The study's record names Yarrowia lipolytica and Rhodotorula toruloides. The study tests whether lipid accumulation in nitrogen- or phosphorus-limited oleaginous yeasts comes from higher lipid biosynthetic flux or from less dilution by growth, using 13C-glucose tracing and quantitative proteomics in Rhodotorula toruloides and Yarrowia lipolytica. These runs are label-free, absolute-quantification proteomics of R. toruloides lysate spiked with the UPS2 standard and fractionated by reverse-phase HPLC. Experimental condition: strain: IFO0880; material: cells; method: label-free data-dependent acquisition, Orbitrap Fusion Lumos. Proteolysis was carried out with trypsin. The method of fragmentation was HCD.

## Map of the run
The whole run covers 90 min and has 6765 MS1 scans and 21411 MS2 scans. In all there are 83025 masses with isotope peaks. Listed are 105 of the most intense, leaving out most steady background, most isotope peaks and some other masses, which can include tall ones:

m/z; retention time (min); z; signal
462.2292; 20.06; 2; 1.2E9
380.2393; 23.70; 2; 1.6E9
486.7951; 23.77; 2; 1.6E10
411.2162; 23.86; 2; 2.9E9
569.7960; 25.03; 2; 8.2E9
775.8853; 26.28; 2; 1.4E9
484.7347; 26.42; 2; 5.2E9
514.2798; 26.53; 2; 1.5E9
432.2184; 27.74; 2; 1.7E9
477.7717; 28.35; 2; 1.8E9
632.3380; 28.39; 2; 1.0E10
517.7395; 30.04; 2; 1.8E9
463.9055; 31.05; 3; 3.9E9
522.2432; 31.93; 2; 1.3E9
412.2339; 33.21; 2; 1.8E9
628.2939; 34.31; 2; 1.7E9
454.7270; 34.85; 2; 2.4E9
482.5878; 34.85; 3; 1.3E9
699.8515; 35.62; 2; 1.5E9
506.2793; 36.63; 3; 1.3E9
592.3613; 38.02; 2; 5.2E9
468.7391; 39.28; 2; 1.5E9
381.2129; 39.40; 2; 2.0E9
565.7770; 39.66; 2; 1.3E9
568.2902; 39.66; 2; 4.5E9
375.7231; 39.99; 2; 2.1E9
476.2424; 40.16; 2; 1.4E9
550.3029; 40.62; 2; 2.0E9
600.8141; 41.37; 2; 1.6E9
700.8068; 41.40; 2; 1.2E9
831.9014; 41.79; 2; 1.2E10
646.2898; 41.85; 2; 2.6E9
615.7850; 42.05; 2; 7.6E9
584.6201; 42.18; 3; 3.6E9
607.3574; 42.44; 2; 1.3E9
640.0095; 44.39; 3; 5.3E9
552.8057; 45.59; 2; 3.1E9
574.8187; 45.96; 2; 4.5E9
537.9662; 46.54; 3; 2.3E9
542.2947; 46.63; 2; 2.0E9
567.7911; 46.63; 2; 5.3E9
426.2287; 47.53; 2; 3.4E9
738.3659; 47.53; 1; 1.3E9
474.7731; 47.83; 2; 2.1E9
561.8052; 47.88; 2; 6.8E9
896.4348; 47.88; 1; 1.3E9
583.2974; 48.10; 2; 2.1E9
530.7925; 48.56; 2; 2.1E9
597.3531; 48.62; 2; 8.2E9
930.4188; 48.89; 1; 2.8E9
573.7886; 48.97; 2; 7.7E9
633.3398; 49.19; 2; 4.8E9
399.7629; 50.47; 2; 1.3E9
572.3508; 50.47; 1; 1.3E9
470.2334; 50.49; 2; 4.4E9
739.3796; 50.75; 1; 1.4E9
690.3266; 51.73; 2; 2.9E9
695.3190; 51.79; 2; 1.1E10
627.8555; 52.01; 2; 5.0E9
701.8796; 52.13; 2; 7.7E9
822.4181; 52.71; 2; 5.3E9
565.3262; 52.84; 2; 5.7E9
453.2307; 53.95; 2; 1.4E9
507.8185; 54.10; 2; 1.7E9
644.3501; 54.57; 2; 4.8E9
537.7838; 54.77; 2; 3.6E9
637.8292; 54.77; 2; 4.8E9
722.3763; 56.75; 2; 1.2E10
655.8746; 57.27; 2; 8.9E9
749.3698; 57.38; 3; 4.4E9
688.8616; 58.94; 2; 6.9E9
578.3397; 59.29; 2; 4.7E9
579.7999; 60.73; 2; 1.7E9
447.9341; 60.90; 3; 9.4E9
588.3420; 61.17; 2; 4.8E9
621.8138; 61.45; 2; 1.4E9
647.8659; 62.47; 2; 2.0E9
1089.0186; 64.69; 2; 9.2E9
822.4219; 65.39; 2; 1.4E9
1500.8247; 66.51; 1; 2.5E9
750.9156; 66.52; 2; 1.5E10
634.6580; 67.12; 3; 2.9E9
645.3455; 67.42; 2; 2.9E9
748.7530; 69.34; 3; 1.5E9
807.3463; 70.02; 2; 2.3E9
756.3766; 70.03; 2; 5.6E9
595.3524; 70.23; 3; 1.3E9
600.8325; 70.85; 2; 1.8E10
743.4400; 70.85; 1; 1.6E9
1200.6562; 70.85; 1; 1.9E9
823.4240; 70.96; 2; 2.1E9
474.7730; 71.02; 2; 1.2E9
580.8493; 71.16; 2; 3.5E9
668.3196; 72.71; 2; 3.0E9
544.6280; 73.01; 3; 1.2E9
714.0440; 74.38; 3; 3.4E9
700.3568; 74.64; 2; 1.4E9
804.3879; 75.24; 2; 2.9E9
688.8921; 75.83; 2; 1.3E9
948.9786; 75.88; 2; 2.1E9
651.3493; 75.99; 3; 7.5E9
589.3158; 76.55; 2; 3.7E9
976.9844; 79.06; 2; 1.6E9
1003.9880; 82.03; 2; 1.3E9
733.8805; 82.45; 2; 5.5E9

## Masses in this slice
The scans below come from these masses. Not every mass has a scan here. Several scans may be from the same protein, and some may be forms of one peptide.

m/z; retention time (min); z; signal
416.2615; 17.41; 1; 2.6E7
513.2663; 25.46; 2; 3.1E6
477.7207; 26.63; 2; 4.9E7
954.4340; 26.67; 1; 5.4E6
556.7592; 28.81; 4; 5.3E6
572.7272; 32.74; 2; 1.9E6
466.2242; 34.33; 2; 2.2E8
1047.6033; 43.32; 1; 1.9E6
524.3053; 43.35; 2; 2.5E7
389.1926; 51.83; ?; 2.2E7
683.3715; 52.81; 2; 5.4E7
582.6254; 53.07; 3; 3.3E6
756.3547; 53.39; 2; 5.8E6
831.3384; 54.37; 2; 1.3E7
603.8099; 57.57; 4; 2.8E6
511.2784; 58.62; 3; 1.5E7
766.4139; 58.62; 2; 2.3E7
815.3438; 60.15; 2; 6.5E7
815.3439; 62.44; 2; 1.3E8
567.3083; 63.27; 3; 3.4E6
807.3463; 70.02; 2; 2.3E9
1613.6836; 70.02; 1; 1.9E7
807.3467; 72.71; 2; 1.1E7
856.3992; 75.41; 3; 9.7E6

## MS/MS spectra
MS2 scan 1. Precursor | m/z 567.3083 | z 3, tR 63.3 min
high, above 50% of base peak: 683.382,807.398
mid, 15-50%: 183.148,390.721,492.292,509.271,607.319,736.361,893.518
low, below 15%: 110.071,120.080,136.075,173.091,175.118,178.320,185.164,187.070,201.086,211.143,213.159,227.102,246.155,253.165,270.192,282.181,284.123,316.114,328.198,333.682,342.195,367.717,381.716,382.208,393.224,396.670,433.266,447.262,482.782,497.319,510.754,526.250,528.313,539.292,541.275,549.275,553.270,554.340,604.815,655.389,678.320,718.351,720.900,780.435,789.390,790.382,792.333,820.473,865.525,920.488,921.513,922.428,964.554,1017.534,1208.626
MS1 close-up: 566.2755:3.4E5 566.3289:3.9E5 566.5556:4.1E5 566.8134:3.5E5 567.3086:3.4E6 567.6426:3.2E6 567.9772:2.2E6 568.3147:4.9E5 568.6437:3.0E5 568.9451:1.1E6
Ranking: {"IRINGEPIAEDVFAR": 0.99}
Peaks accounted for: 683.382: b6, 807.398: y7, 736.361: y6, 607.319: y5, 390.721: b7++, 509.271: y9++, 893.518: b8, 183.148: internal-PI-CO, 492.292: y4, 393.224: y3, 1017.534: y9, 920.488: y8, 655.389: a6, 342.195: b6++, 964.554: b9, 554.340: b5, 211.143: internal-PI, 780.435: b7, 382.208: b7-NH3++, 175.118: y1, 865.525: a8, 482.782: b9++, 201.086: internal-AE, 497.319: b4, 246.155: y2, 1208.626: b11, 120.080: immonium F, 718.351: y6-H2O, 282.181: internal-PIA, 789.390: y7-H2O, 173.091: internal-AE-CO, 333.682: b6-NH3++, 526.250: internal-PIAED, 447.262: b8++, 284.123: internal-GEP, 316.114: internal-AED, 253.165: b2-NH3, 227.102: internal-EP, 381.716: b7-H2O++, 270.192: b2, 604.815: b11++, 187.070: internal-GE

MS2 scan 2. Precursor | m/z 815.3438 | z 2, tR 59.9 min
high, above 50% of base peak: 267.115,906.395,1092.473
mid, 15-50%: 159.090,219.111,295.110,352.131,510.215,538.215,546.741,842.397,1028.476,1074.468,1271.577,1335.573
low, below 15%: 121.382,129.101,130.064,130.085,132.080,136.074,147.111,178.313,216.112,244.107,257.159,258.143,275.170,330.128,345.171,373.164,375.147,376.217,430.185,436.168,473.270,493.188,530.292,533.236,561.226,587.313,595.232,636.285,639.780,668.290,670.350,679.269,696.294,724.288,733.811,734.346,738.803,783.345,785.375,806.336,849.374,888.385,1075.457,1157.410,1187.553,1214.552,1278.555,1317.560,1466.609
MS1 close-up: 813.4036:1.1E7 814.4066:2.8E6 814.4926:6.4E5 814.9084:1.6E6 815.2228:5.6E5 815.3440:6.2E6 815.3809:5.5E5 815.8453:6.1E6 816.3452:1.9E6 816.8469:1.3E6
Ranking: {"YMGWWGDM[Oxidation]GGPTQK": 0.99}
Peaks accounted for: 1092.473: y10, 906.395: y9, 267.115: a2, 1335.573: y12, 352.131: b3, 1028.476: y10-CH4SO, 510.215: a4, 159.090: immonium W, 842.397: y9-CH4SO, 295.110: b2, 546.741: y10++, 538.215: b4, 1271.577: y12-CH4SO, 1074.468: y10-H2O, 587.313: y6, 734.346: y7, 244.107: internal-GW, 136.074: immonium Y, 473.270: y4, 849.374: y8, 216.112: internal-GW-CO, 696.294: a5, 1278.555: y11, 639.780: y11++, 724.288: b5, 530.292: y5, 147.111: y1, 670.350: y7-CH4SO, 375.147: internal-MGW, 668.290: y12++, 733.811: y13++, 785.375: y8-CH4SO, 275.170: y2, 430.185: internal-GWW, 258.143: y2-NH3, 1075.457: y10-NH3, 888.385: y9-H2O, 1214.552: y11-CH4SO, 561.226: internal-MGWW, 783.345: precursor-CH4SO++, 1466.609: y13, 130.085: y1-NH3, 806.336: precursor-H2O++, 257.159: y2-H2O, 129.101: y1-H2O, 1317.560: y12-H2O, 373.164: internal-WW, 376.217: y3, 345.171: internal-WW-CO, 1157.410: b10

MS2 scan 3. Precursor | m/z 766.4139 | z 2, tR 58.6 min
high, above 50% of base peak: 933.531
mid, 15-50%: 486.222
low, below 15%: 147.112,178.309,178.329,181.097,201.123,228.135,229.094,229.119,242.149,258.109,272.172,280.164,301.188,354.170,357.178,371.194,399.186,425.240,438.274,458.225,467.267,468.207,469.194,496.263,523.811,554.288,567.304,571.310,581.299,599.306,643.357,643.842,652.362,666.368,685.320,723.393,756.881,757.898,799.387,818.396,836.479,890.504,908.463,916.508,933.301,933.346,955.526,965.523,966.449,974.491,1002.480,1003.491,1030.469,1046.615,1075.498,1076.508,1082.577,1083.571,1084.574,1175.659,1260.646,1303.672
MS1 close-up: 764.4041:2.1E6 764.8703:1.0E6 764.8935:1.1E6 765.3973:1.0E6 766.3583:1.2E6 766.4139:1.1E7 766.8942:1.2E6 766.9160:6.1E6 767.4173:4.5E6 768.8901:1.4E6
Ranking: {"DLQELPLGVASHPR": 0.99}
Peaks accounted for: 933.531: y9, 486.222: b4, 1046.615: y10, 357.178: b3, 1175.659: y11, 258.109: internal-QE, 723.393: y7, 599.306: b5, 272.172: y2, 201.123: a2, 567.304: y5, 371.194: internal-LQE, 229.119: b2, 467.267: y9++, 836.479: y8, 469.194: b4-NH3, 523.811: y10++, 916.508: y9-NH3, 652.362: y12++, 643.357: y12-H2O++, 571.310: a5, 458.225: a4, 496.263: y4, 242.149: internal-LQ, 581.299: b5-H2O, 666.368: y6, 757.898: precursor-NH3++, 468.207: b4-H2O, 643.842: y12-NH3++, 228.135: internal-GVA, 438.274: internal-PLGVA

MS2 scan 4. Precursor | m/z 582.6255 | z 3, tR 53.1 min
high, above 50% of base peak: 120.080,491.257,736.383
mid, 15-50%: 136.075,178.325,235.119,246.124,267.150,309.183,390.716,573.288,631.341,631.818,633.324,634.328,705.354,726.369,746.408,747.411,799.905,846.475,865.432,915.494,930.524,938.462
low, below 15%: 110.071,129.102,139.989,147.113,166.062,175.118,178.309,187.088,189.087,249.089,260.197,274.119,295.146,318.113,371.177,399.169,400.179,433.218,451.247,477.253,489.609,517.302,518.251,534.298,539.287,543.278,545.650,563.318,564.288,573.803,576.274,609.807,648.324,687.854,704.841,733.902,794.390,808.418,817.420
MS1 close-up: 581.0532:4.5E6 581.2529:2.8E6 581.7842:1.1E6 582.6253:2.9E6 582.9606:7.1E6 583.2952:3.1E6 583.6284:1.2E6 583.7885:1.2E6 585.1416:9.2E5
Ranking: {"FFRPPYGSYNDAALK": 0.99}
Peaks accounted for: 120.080: immonium F, 799.905: y14++, 726.369: y13++, 631.341: y6, 136.075: immonium Y, 938.462: y9, 267.150: a2, 865.432: b7, 147.113: y1, 808.418: b6, 295.146: b2, 517.302: y5, 451.247: b3, 648.324: y12++, 129.102: y1-H2O, 433.218: b7++, 260.197: y2

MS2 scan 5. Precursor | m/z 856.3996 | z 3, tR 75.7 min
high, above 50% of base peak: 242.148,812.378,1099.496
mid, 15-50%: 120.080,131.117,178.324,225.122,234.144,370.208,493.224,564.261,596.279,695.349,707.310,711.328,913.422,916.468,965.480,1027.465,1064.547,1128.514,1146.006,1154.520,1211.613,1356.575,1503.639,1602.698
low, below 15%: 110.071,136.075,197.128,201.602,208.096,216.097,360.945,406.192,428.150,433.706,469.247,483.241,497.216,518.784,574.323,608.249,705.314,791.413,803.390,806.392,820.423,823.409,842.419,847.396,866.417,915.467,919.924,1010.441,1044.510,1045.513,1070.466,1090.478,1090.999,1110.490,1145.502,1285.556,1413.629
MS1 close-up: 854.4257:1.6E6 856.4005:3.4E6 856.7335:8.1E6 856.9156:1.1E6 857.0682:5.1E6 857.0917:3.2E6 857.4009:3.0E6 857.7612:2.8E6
Ranking: {"LQQPFDHVVFC[Nethylmaleimide]TNTTFASGDSK": 0.99}
Peaks accounted for: 1099.496: y19++, 242.148: b2, 812.378: y8, 1154.520: y20-H2O++, 711.328: y7, 913.422: y9, 1027.465: y10, 1064.547: b9, 1503.639: y13, 564.261: y6, 493.224: y5, 1128.514: y11, 1356.575: y12, 370.208: b3, 234.144: y2, 695.349: internal-PFDHVV, 1211.613: b10, 1602.698: y14, 225.122: b2-NH3, 596.279: internal-PFDHV, 965.480: b8, 120.080: immonium F, 406.192: y4, 919.924: y16++, 1090.478: y19-H2O++, 216.097: internal-TN, 483.241: b8++, 866.417: b7, 1010.441: y10-NH3, 497.216: internal-PFDH, 1110.490: y11-H2O, 433.706: b7++, 110.071: immonium H

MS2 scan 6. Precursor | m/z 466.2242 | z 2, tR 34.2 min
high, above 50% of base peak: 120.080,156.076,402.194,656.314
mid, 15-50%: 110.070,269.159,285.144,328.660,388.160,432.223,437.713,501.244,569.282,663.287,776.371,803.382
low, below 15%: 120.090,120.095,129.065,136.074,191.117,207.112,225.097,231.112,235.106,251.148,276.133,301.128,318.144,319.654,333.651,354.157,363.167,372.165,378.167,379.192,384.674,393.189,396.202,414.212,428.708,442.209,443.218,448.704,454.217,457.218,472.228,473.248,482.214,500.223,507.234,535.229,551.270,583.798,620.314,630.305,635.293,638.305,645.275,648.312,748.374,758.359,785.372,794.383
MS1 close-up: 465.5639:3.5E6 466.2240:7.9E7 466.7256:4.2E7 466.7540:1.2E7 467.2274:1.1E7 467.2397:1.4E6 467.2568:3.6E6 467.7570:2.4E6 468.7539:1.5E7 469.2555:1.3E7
Ranking: {"GAFSHYLH": 0.99}
Peaks accounted for: 120.080: immonium F, 156.076: y1, 402.194: y6++, 656.314: y5, 328.660: y5++, 569.282: y4, 110.070: immonium H, 803.382: y6, 432.223: y3, 388.160: internal-SHY, 776.371: b7, 285.144: y4++, 437.713: y7++, 663.287: b6, 501.244: internal-SHYL, 269.159: y2, 129.065: b2, 457.218: precursor-H2O++, 535.229: internal-FSHY, 276.133: b3, 225.097: internal-SH, 301.128: internal-HY, 393.189: y6-H2O++, 748.374: a7, 414.212: y3-H2O, 472.228: a5, 372.165: internal-FSH, 235.106: internal-FS, 638.305: y5-H2O, 500.223: b5, 207.112: internal-FS-CO, 319.654: y5-H2O++, 635.293: a6, 136.074: immonium Y, 785.372: y6-H2O, 758.359: b7-H2O, 363.167: b4, 482.214: b5-H2O, 428.708: y7-H2O++, 551.270: y4-H2O, 645.275: b6-H2O, 354.157: internal-FSH-H2O, 251.148: y2-H2O

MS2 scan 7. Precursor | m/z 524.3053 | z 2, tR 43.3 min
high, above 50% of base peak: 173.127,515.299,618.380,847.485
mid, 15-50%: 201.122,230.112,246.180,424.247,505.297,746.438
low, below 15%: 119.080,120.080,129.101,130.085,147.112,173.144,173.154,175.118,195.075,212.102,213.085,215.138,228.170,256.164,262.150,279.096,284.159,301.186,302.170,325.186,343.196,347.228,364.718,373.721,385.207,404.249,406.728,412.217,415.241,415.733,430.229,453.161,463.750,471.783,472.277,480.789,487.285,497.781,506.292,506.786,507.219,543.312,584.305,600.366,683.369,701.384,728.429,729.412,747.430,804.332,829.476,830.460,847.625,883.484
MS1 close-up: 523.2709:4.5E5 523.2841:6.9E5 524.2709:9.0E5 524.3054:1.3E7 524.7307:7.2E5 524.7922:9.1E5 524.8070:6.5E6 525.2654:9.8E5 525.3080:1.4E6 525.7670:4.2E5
Ranking: {"SLTQLTGTVK": 0.99}
Peaks accounted for: 847.485: y8, 173.127: a2, 515.299: precursor-H2O++, 618.380: y6, 201.122: b2, 746.438: y7, 424.247: y8++, 505.297: y5, 246.180: y2, 230.112: internal-TQ, 415.241: y8-H2O++, 729.412: y7-NH3, 147.112: y1, 404.249: y4, 302.170: b3, 415.733: y8-NH3++, 829.476: y8-H2O, 471.783: y9-H2O++, 212.102: internal-TQ-H2O, 412.217: b4-H2O, 373.721: y7++, 364.718: y7-H2O++, 129.101: y1-H2O, 284.159: b3-H2O, 728.429: y7-H2O, 343.196: internal-LTQ, 480.789: y9++, 600.366: y6-H2O, 683.369: b7-H2O, 830.460: y8-NH3, 130.085: y1-NH3, 543.312: b5, 430.229: b4, 215.138: internal-LT, 487.285: y5-H2O, 347.228: y3, 325.186: internal-LTQ-H2O, 228.170: y2-H2O, 883.484: b9-H2O, 472.277: y9-NH3++, 701.384: b7

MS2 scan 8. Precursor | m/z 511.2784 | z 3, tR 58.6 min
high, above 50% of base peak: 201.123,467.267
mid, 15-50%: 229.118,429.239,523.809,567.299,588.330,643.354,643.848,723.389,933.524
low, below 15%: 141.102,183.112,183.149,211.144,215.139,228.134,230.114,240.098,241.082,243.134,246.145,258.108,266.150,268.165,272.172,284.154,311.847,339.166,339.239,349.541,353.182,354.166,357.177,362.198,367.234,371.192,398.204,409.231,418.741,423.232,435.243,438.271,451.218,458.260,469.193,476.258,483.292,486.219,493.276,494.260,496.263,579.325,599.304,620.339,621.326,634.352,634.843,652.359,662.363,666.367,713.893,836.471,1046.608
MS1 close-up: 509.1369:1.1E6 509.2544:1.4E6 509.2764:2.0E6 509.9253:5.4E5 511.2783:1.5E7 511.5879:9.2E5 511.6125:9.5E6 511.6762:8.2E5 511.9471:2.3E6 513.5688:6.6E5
Same neutral mass as scan 3, at another charge and at about the same time. Shared peaks include that scan's y6, y7, y8, y9, y9++, y10, y10++ and y12++.
Ranking: {"DLQELPLGVASHPR": 0.99}
Peaks accounted for: 467.267: y9++, 201.123: a2, 723.389: y7, 933.524: y9, 567.299: y5, 643.848: y12-NH3++, 523.809: y10++, 643.354: y12-H2O++, 229.118: b2, 588.330: y11++, 652.359: y12++, 258.108: internal-QE, 496.263: y4, 836.471: y8, 272.172: y2, 183.149: internal-LP-CO, 371.192: internal-LQE, 486.219: b4, 579.325: y11-H2O++, 357.177: b3, 211.144: internal-LP, 362.198: y7++, 666.367: y6, 435.243: y12+++, 215.139: internal-EL-CO, 284.154: y5++, 418.741: y8++, 409.231: y3, 353.182: internal-LQE-H2O, 268.165: internal-PLG, 1046.608: y10, 367.234: internal-PLGV, 228.134: internal-GVA, 599.304: b5, 240.098: internal-QE-H2O, 230.114: internal-QE-CO, 339.166: b3-H2O, 243.134: internal-EL, 438.271: internal-PLGVA, 458.260: y9-H2O++, 469.193: b4-NH3

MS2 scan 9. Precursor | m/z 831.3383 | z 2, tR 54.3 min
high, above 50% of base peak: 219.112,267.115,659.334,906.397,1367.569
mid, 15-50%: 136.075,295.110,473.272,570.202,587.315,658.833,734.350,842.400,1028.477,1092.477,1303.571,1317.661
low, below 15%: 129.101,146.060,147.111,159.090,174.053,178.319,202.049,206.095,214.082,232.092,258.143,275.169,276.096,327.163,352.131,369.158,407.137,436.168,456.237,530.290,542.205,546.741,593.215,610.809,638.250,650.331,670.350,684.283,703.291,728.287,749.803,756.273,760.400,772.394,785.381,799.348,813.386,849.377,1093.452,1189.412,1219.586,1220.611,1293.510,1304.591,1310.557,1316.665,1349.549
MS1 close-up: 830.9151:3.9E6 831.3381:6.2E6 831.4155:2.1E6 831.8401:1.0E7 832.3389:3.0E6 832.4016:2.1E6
Against scan 2, this peptide measures about 31.99 Da heavier. Recurring here: scan 2's y4, y5, y6, y7, y8, y9, y10 and y10++. Shifted by that mass: that scan's b4 to 570.202, b5 to 756.273, b10 to 1189.412, y11 to 1310.557, y12 to 1367.569.
Ranking: {"YMGW[Dioxidation]WGDM[Oxidation]GGPTQK": 0.90}
Peaks accounted for: 267.115: a2, 906.397: y9, 1367.569: y12, 1092.477: y10, 1303.571: y12-CH4SO, 136.075: immonium Y, 295.110: b2, 842.400: y9-CH4SO, 1028.477: y10-CH4SO, 570.202: b4, 734.350: y7, 587.315: y6, 473.272: y4, 407.137: internal-MGW[Dioxidation], 728.287: a5, 849.377: y8, 276.096: internal-GW[Dioxidation], 530.290: y5, 352.131: b3, 147.111: y1, 684.283: y12++, 258.143: y2-NH3, 670.350: y7-CH4SO, 1293.510: y11-NH3, 546.741: y10++, 785.381: y8-CH4SO, 749.803: y13++, 159.090: immonium W, 129.101: y1-H2O, 756.273: b5, 327.163: internal-PTQ, 1349.549: y12-H2O, 1189.412: b10, 275.169: y2, 1310.557: y11, 542.205: a4, 593.215: internal-MGW[Dioxidation]W, 456.237: y4-NH3

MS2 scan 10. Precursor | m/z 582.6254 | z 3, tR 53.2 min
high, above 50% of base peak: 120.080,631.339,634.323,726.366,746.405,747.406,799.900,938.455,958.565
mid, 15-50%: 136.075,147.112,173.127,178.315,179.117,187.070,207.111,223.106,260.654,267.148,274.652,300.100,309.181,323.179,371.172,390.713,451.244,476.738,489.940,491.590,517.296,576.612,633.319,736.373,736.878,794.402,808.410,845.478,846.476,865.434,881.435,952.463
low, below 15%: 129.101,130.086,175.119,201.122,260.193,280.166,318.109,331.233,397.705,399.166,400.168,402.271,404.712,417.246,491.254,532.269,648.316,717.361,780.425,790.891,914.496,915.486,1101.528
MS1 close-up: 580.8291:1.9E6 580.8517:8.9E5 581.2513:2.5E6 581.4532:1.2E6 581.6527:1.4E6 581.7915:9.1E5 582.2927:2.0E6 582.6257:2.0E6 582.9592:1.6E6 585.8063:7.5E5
Same precursor as scan 4 and at about the same time. Recurring here: that scan's y1, y2, y5, y6, y9, y12++, y13++ and y14++.
Ranking: {"FFRPPYGSYNDAALK": 0.99}
Peaks accounted for: 799.900: y14++, 120.080: immonium F, 726.366: y13++, 631.339: y6, 938.455: y9, 136.075: immonium Y, 808.410: b6, 794.402: y7, 267.148: a2, 865.434: b7, 952.463: b8, 451.244: b3, 147.112: y1, 881.435: y8, 274.652: b4++, 517.296: y5, 476.738: b8++, 323.179: b5++, 187.070: internal-DA, 717.361: y13-H2O++, 790.891: y14-H2O++, 402.271: y4, 260.193: y2, 129.101: y1-H2O, 648.316: y12++, 130.086: y1-NH3, 397.705: y7++, 404.712: b6++, 331.233: y3, 1101.528: y10

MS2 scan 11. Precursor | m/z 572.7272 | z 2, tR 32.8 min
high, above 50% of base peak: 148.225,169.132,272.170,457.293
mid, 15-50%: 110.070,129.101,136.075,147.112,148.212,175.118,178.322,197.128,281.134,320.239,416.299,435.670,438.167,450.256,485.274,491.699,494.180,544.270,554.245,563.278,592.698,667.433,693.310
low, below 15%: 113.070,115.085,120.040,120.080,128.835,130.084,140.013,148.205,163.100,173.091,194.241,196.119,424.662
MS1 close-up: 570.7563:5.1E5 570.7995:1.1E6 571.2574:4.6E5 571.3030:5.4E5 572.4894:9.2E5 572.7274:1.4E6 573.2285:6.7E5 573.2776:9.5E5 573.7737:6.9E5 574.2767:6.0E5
Ranking: no peptide assigned

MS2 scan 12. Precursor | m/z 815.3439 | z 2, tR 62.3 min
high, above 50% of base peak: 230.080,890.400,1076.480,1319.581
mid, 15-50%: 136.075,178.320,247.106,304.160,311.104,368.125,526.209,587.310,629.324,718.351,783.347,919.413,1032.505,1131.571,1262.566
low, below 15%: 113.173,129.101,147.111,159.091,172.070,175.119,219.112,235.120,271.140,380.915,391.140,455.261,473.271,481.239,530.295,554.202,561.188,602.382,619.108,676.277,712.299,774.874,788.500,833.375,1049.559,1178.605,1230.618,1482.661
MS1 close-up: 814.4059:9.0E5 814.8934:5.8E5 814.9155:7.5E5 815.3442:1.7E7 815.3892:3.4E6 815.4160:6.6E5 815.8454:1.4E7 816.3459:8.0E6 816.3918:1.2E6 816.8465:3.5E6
The same precursor as scan 2, but 2 min later. A modification may sit on another residue here, which would move the fragments between the two sites. Shared peaks include that scan's y1, y4, y5 and y6.
Ranking: {"YM[Oxidation]GWWGDMGGPTQK": 0.99}
Peaks accounted for: 1319.581: y12, 1076.480: y10, 890.400: y9, 311.104: b2, 526.209: a4, 368.125: b3, 718.351: y7, 136.075: immonium Y, 587.310: y6, 783.347: precursor-CH4SO++, 1262.566: y11, 247.106: b2-CH4SO, 530.295: y5, 554.202: b4, 473.271: y4, 833.375: y8, 159.091: immonium W, 391.140: internal-M[Oxidation]GW, 147.111: y1, 129.101: y1-H2O, 455.261: y4-H2O

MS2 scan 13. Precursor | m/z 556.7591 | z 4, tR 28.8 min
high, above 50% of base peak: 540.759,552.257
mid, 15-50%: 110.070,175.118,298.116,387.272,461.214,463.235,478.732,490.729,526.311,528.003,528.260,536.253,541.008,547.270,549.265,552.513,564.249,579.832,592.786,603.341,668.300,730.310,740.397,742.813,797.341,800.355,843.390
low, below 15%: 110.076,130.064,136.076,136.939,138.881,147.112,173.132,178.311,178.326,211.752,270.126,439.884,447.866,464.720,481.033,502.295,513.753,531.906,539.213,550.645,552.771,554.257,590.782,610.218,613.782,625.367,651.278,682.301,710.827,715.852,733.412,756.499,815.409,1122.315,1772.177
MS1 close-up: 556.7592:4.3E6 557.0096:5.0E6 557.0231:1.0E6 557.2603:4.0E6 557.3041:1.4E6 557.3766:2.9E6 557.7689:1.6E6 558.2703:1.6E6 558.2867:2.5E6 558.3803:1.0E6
Ranking: {"DDRGNTALHM[Oxidation]AGGN[Deamidated]GHTDIVR": 0.90}
Peaks accounted for: 540.759: y11-NH3++, 552.257: precursor-H2O++++, 843.390: b8, 552.513: precursor-NH3++++, 528.003: y20++++, 110.070: immonium H, 603.341: y5, 490.729: b9++, 549.265: y11++, 175.118: y1, 564.249: b10++, 742.813: b15++, 387.272: y3, 730.310: b7, 461.214: y13+++, 740.397: y6, 613.782: y12-H2O++, 682.301: y13-H2O++, 513.753: y10++, 502.295: y4

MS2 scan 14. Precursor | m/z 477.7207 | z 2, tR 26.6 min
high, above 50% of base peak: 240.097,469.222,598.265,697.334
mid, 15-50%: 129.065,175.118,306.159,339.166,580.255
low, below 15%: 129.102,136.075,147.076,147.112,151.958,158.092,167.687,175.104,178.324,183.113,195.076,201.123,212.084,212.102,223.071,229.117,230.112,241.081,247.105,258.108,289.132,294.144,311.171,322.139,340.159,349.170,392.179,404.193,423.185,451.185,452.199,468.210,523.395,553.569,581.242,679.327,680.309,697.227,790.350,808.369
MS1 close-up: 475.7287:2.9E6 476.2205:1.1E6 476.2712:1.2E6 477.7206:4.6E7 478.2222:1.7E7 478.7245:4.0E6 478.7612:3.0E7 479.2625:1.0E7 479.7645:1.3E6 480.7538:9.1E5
Ranking: {"EQVEYMR": 0.95}
Peaks accounted for: 697.334: y5, 598.265: y4, 469.222: y3, 240.097: b2-H2O, 306.159: y2, 339.166: b3-H2O, 175.118: y1, 580.255: y4-H2O, 258.108: b2, 229.117: internal-VE, 808.369: y6-NH3, 349.170: y5++, 468.210: b4-H2O, 404.193: y6-H2O++, 241.081: b2-NH3, 289.132: y2-NH3, 136.075: immonium Y, 452.199: y3-NH3, 679.327: y5-H2O, 201.123: internal-VE-CO, 680.309: y5-NH3, 581.242: y4-NH3, 158.092: y1-NH3, 392.179: internal-VEY, 230.112: a2

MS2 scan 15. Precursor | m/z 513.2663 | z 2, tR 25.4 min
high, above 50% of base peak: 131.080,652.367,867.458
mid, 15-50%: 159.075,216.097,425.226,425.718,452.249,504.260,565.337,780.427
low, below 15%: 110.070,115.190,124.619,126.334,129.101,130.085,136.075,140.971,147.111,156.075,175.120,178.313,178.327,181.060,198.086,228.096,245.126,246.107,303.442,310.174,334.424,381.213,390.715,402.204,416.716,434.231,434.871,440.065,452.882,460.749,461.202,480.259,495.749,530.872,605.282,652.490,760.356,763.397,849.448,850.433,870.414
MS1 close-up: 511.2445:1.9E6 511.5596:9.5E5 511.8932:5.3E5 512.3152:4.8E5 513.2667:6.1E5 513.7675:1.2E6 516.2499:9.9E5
Ranking: {"SASQSIAAYK": 0.99}
Peaks accounted for: 867.458: y8, 652.367: y6, 131.080: a2, 425.226: y8-H2O++, 159.075: b2, 216.097: internal-SQ, 780.427: y7, 452.249: y4, 504.260: precursor-H2O++, 425.718: y8-NH3++, 565.337: y5, 434.231: y8++, 381.213: y3, 763.397: y7-NH3, 310.174: y2, 147.111: y1, 246.107: b3, 849.448: y8-H2O, 136.075: immonium Y, 129.101: y1-H2O, 850.433: y8-NH3, 390.715: y7++, 460.749: y9-H2O++, 198.086: internal-SQ-H2O, 228.096: b3-H2O, 461.202: b5, 130.085: y1-NH3

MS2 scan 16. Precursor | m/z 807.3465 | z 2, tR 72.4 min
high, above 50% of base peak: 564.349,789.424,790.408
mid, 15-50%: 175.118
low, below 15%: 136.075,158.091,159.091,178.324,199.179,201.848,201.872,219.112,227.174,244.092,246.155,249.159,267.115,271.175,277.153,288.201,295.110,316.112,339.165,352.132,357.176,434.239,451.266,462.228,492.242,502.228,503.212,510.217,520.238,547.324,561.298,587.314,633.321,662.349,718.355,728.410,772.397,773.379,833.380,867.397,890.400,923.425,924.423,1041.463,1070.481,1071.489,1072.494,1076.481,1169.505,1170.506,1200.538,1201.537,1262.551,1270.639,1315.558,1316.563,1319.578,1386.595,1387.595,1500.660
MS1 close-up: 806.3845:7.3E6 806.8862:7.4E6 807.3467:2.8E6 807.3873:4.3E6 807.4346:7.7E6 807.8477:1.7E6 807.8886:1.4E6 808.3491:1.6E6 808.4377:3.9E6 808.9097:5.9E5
Against scan 2, the neutral mass is about 15.99 Da lighter. Recurring here: that scan's b2, b3 and y6. Moved by the same mass: scan 2's y7 to 718.355, y8 to 833.380, y9 to 890.400, y10 to 1076.481, y11 to 1262.551.
Ranking: {"YMGWWGDMGGPTQK": 0.90}
Peaks accounted for: 1076.481: y10, 890.400: y9, 136.075: immonium Y, 1319.578: y12, 267.115: a2, 352.132: b3, 159.091: immonium W, 295.110: b2, 718.355: y7, 587.314: y6, 1262.551: y11, 833.380: y8

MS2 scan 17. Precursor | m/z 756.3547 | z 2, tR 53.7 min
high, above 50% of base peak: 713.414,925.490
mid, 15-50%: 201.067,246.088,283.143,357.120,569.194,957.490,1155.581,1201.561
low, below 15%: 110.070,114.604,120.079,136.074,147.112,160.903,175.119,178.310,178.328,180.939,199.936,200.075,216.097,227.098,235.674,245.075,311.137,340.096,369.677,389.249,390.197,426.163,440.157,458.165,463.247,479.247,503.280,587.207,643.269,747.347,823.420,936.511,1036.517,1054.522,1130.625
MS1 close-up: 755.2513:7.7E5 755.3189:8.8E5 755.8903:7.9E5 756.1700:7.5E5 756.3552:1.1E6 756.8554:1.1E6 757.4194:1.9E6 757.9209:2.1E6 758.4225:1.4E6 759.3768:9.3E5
Ranking: {"C[Nethylmaleimide]QTEPDPLLGGEK": 0.99}
Peaks accounted for: 925.490: y9, 713.414: y7, 1155.581: y11, 357.120: b2, 201.067: a1, 569.194: b4-H2O, 1054.522: y10, 458.165: b3, 340.096: b2-NH3, 747.347: precursor-H2O++, 440.157: b3-H2O, 1036.517: y10-H2O, 390.197: y4, 503.280: y5, 463.247: y9++, 587.207: b4, 147.112: y1, 227.098: internal-EP

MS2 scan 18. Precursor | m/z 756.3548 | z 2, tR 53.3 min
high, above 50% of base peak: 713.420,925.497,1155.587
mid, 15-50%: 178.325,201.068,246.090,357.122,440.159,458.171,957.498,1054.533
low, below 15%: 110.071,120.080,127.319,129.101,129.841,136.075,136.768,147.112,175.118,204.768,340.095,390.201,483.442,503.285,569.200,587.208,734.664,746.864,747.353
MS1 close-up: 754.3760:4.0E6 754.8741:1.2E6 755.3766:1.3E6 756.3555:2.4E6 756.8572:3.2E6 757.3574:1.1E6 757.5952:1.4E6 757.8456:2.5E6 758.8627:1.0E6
The same precursor as scan 17 and at about the same time. Shared peaks include that scan's b4, y1, y4, y5, y7, y9, y10 and y11.
Ranking: {"C[Nethylmaleimide]QTEPDPLLGGEK": 0.99}
Peaks accounted for: 925.497: y9, 1155.587: y11, 713.420: y7, 357.122: b2, 201.068: a1, 458.171: b3, 1054.533: y10, 440.159: b3-H2O, 390.201: y4, 340.095: b2-NH3, 569.200: b4-H2O, 747.353: precursor-H2O++, 587.208: b4, 503.285: y5, 147.112: y1, 129.101: y1-H2O

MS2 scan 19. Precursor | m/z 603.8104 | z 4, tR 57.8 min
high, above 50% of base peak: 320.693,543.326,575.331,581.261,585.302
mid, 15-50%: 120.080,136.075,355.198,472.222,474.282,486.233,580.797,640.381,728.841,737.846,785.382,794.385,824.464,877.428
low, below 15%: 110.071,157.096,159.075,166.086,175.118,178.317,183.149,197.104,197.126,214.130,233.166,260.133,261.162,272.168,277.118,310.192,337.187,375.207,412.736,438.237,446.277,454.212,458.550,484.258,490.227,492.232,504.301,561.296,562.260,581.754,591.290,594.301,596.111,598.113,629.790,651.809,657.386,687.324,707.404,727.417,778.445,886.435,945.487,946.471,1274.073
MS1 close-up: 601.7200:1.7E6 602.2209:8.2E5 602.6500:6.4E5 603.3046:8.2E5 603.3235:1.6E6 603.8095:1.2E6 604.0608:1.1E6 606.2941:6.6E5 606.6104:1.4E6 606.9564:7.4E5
Ranking: {"TPYMYHSTLAHATLPSPPISAR at M+1": 0.90}
Peaks accounted for: 543.326: y5, 320.693: y6++, 640.381: y6, 785.382: b14-H2O++, 728.841: b13-H2O++, 737.846: b13++, 824.464: y8, 794.385: b14++, 877.428: b16-H2O++, 136.075: immonium Y, 355.198: y7-H2O++, 687.324: b12++, 492.232: b13+++, 886.435: b16++, 110.071: immonium H, 446.277: y4, 458.550: b12+++, 412.736: y8++, 727.417: y7, 707.404: y14-NH3++, 272.168: y5++, 651.809: b11++, 591.290: b16+++, 175.118: y1, 159.075: internal-SA

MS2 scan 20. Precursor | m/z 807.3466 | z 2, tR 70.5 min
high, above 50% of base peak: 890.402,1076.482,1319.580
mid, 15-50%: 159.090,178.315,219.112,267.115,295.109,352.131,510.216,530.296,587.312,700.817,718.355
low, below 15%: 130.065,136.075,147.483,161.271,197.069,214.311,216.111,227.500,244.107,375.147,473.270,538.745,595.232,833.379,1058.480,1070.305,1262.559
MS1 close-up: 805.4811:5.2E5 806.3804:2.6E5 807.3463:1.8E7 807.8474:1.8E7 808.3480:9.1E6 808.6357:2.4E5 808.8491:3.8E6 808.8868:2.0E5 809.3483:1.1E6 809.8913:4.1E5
Same precursor as scan 16, but 2 min earlier. Recurring here: that scan's b3, y6, y7, y8, y9, y10, y11 and y12.
Ranking: {"YMGWWGDMGGPTQK": 0.99}
Peaks accounted for: 1076.482: y10, 890.402: y9, 1319.580: y12, 267.115: a2, 352.131: b3, 718.355: y7, 159.090: immonium W, 587.312: y6, 295.109: b2, 530.296: y5, 833.379: y8, 473.270: y4, 136.075: immonium Y, 244.107: internal-GW, 375.147: internal-MGW, 538.745: y10++, 1262.559: y11, 216.111: internal-GW-CO, 1058.480: y10-H2O

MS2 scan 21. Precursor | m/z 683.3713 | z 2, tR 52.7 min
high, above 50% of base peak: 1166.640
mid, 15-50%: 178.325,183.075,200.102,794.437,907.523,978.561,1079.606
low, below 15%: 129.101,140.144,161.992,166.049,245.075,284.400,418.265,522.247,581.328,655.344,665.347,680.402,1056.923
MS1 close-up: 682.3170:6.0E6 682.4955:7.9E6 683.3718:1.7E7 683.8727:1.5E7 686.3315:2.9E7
Ranking: {"AQSIHRLFHEK": 0.60}
Peaks accounted for: 1166.640: y9, 200.102: b2, 183.075: b2-NH3, 1079.606: y8, 655.344: y5-H2O, 129.101: y1-H2O

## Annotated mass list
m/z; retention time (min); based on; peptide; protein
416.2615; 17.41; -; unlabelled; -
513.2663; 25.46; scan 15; SASQSIAAYK; NodB homology domain-containing protein (A0A2T0ACK1)
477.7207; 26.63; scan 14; EQVEYMR; Folylpolyglutamate synthase (A0A2T0A8V6)
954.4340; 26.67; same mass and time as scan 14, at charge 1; EQVEYMR; Folylpolyglutamate synthase (A0A2T0A8V6)
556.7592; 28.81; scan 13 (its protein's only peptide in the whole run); DDRGNTALHM[Oxidation]AGGN[Deamidated]GHTDIVR; RHTO0S21e01398g1_1 (A0A061BFY9) (rests on one peptide)
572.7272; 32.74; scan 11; unlabelled; -
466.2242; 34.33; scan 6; GAFSHYLH; Cytochrome b-c1 complex subunit 8 (A0A061B7C7)
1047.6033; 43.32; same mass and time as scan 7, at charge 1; SLTQLTGTVK; Protein-serine/threonine kinase (A0A061AP87)
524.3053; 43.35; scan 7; SLTQLTGTVK; Protein-serine/threonine kinase (A0A061AP87)
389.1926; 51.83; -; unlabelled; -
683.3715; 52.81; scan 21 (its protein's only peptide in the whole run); AQSIHRLFHEK (uncertain); Sister chromatid cohesion protein (A0A371C635), if the peptide is right (rests on one peptide)
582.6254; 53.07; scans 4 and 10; FFRPPYGSYNDAALK; NodB homology domain-containing protein (A0A2T0ACK1)
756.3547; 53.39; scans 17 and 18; C[Nethylmaleimide]QTEPDPLLGGEK; Folylpolyglutamate synthase (A0A2T0A8V6)
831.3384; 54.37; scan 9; YMGW[Dioxidation]WGDM[Oxidation]GGPTQK; Cytochrome b-c1 complex subunit 8 (A0A061B7C7)
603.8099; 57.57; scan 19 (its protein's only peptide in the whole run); TPYMYHSTLAHATLPSPPISAR at M+1; BY PROTMAP: gi|472586741|gb|EMS24260.1| zinc finger, C2H5-type domain containing protein [Rhodosporidium toruloides NP11] gi|647398155|emb|CDR41782.1| RHTO0S06e06194g1_1 [Rhodosporidium toruloides] (A0A0K3CB52) (rests on one peptide)
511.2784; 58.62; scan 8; DLQELPLGVASHPR; Protein-serine/threonine kinase (A0A061AP87)
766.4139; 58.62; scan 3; DLQELPLGVASHPR; Protein-serine/threonine kinase (A0A061AP87)
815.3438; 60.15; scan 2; YMGWWGDM[Oxidation]GGPTQK; Cytochrome b-c1 complex subunit 8 (A0A061B7C7)
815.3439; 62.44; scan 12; YM[Oxidation]GWWGDMGGPTQK; Cytochrome b-c1 complex subunit 8 (A0A061B7C7)
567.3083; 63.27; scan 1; IRINGEPIAEDVFAR; Folylpolyglutamate synthase (A0A2T0A8V6)
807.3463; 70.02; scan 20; YMGWWGDMGGPTQK; Cytochrome b-c1 complex subunit 8 (A0A061B7C7)
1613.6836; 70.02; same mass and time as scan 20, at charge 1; YMGWWGDMGGPTQK; Cytochrome b-c1 complex subunit 8 (A0A061B7C7)
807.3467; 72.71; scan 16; YMGWWGDMGGPTQK; Cytochrome b-c1 complex subunit 8 (A0A061B7C7)
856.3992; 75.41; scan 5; LQQPFDHVVFC[Nethylmaleimide]TNTTFASGDSK; Folylpolyglutamate synthase (A0A2T0A8V6)

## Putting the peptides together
- Scans 1, 5, 14, 17 and 18: 4 peptides of Folylpolyglutamate synthase (AAT19DRAFT_14803, A0A2T0A8V6). These scans cover residues 58-64, 122-136, 356-368 and 438-459 of its 548 residues.
- Scans 2, 6, 9, 12, 16 and 20: 2 peptides of Cytochrome b-c1 complex subunit 8 (FGENESH: predicted gene_3.197, A0A061B7C7). These scans cover residues 17-30 and 47-54 of its 100 residues.
- Scans 3, 7 and 8: 2 peptides of Protein-serine/threonine kinase (RHTO0S_04e04962g, A0A061AP87). These scans cover residues 75-88 and 391-400 of its 469 residues.
- Scans 4, 10 and 15: 2 peptides of NodB homology domain-containing protein (AAT19DRAFT_12753, A0A2T0ACK1). These scans cover residues 162-176 and 202-211 of its 278 residues.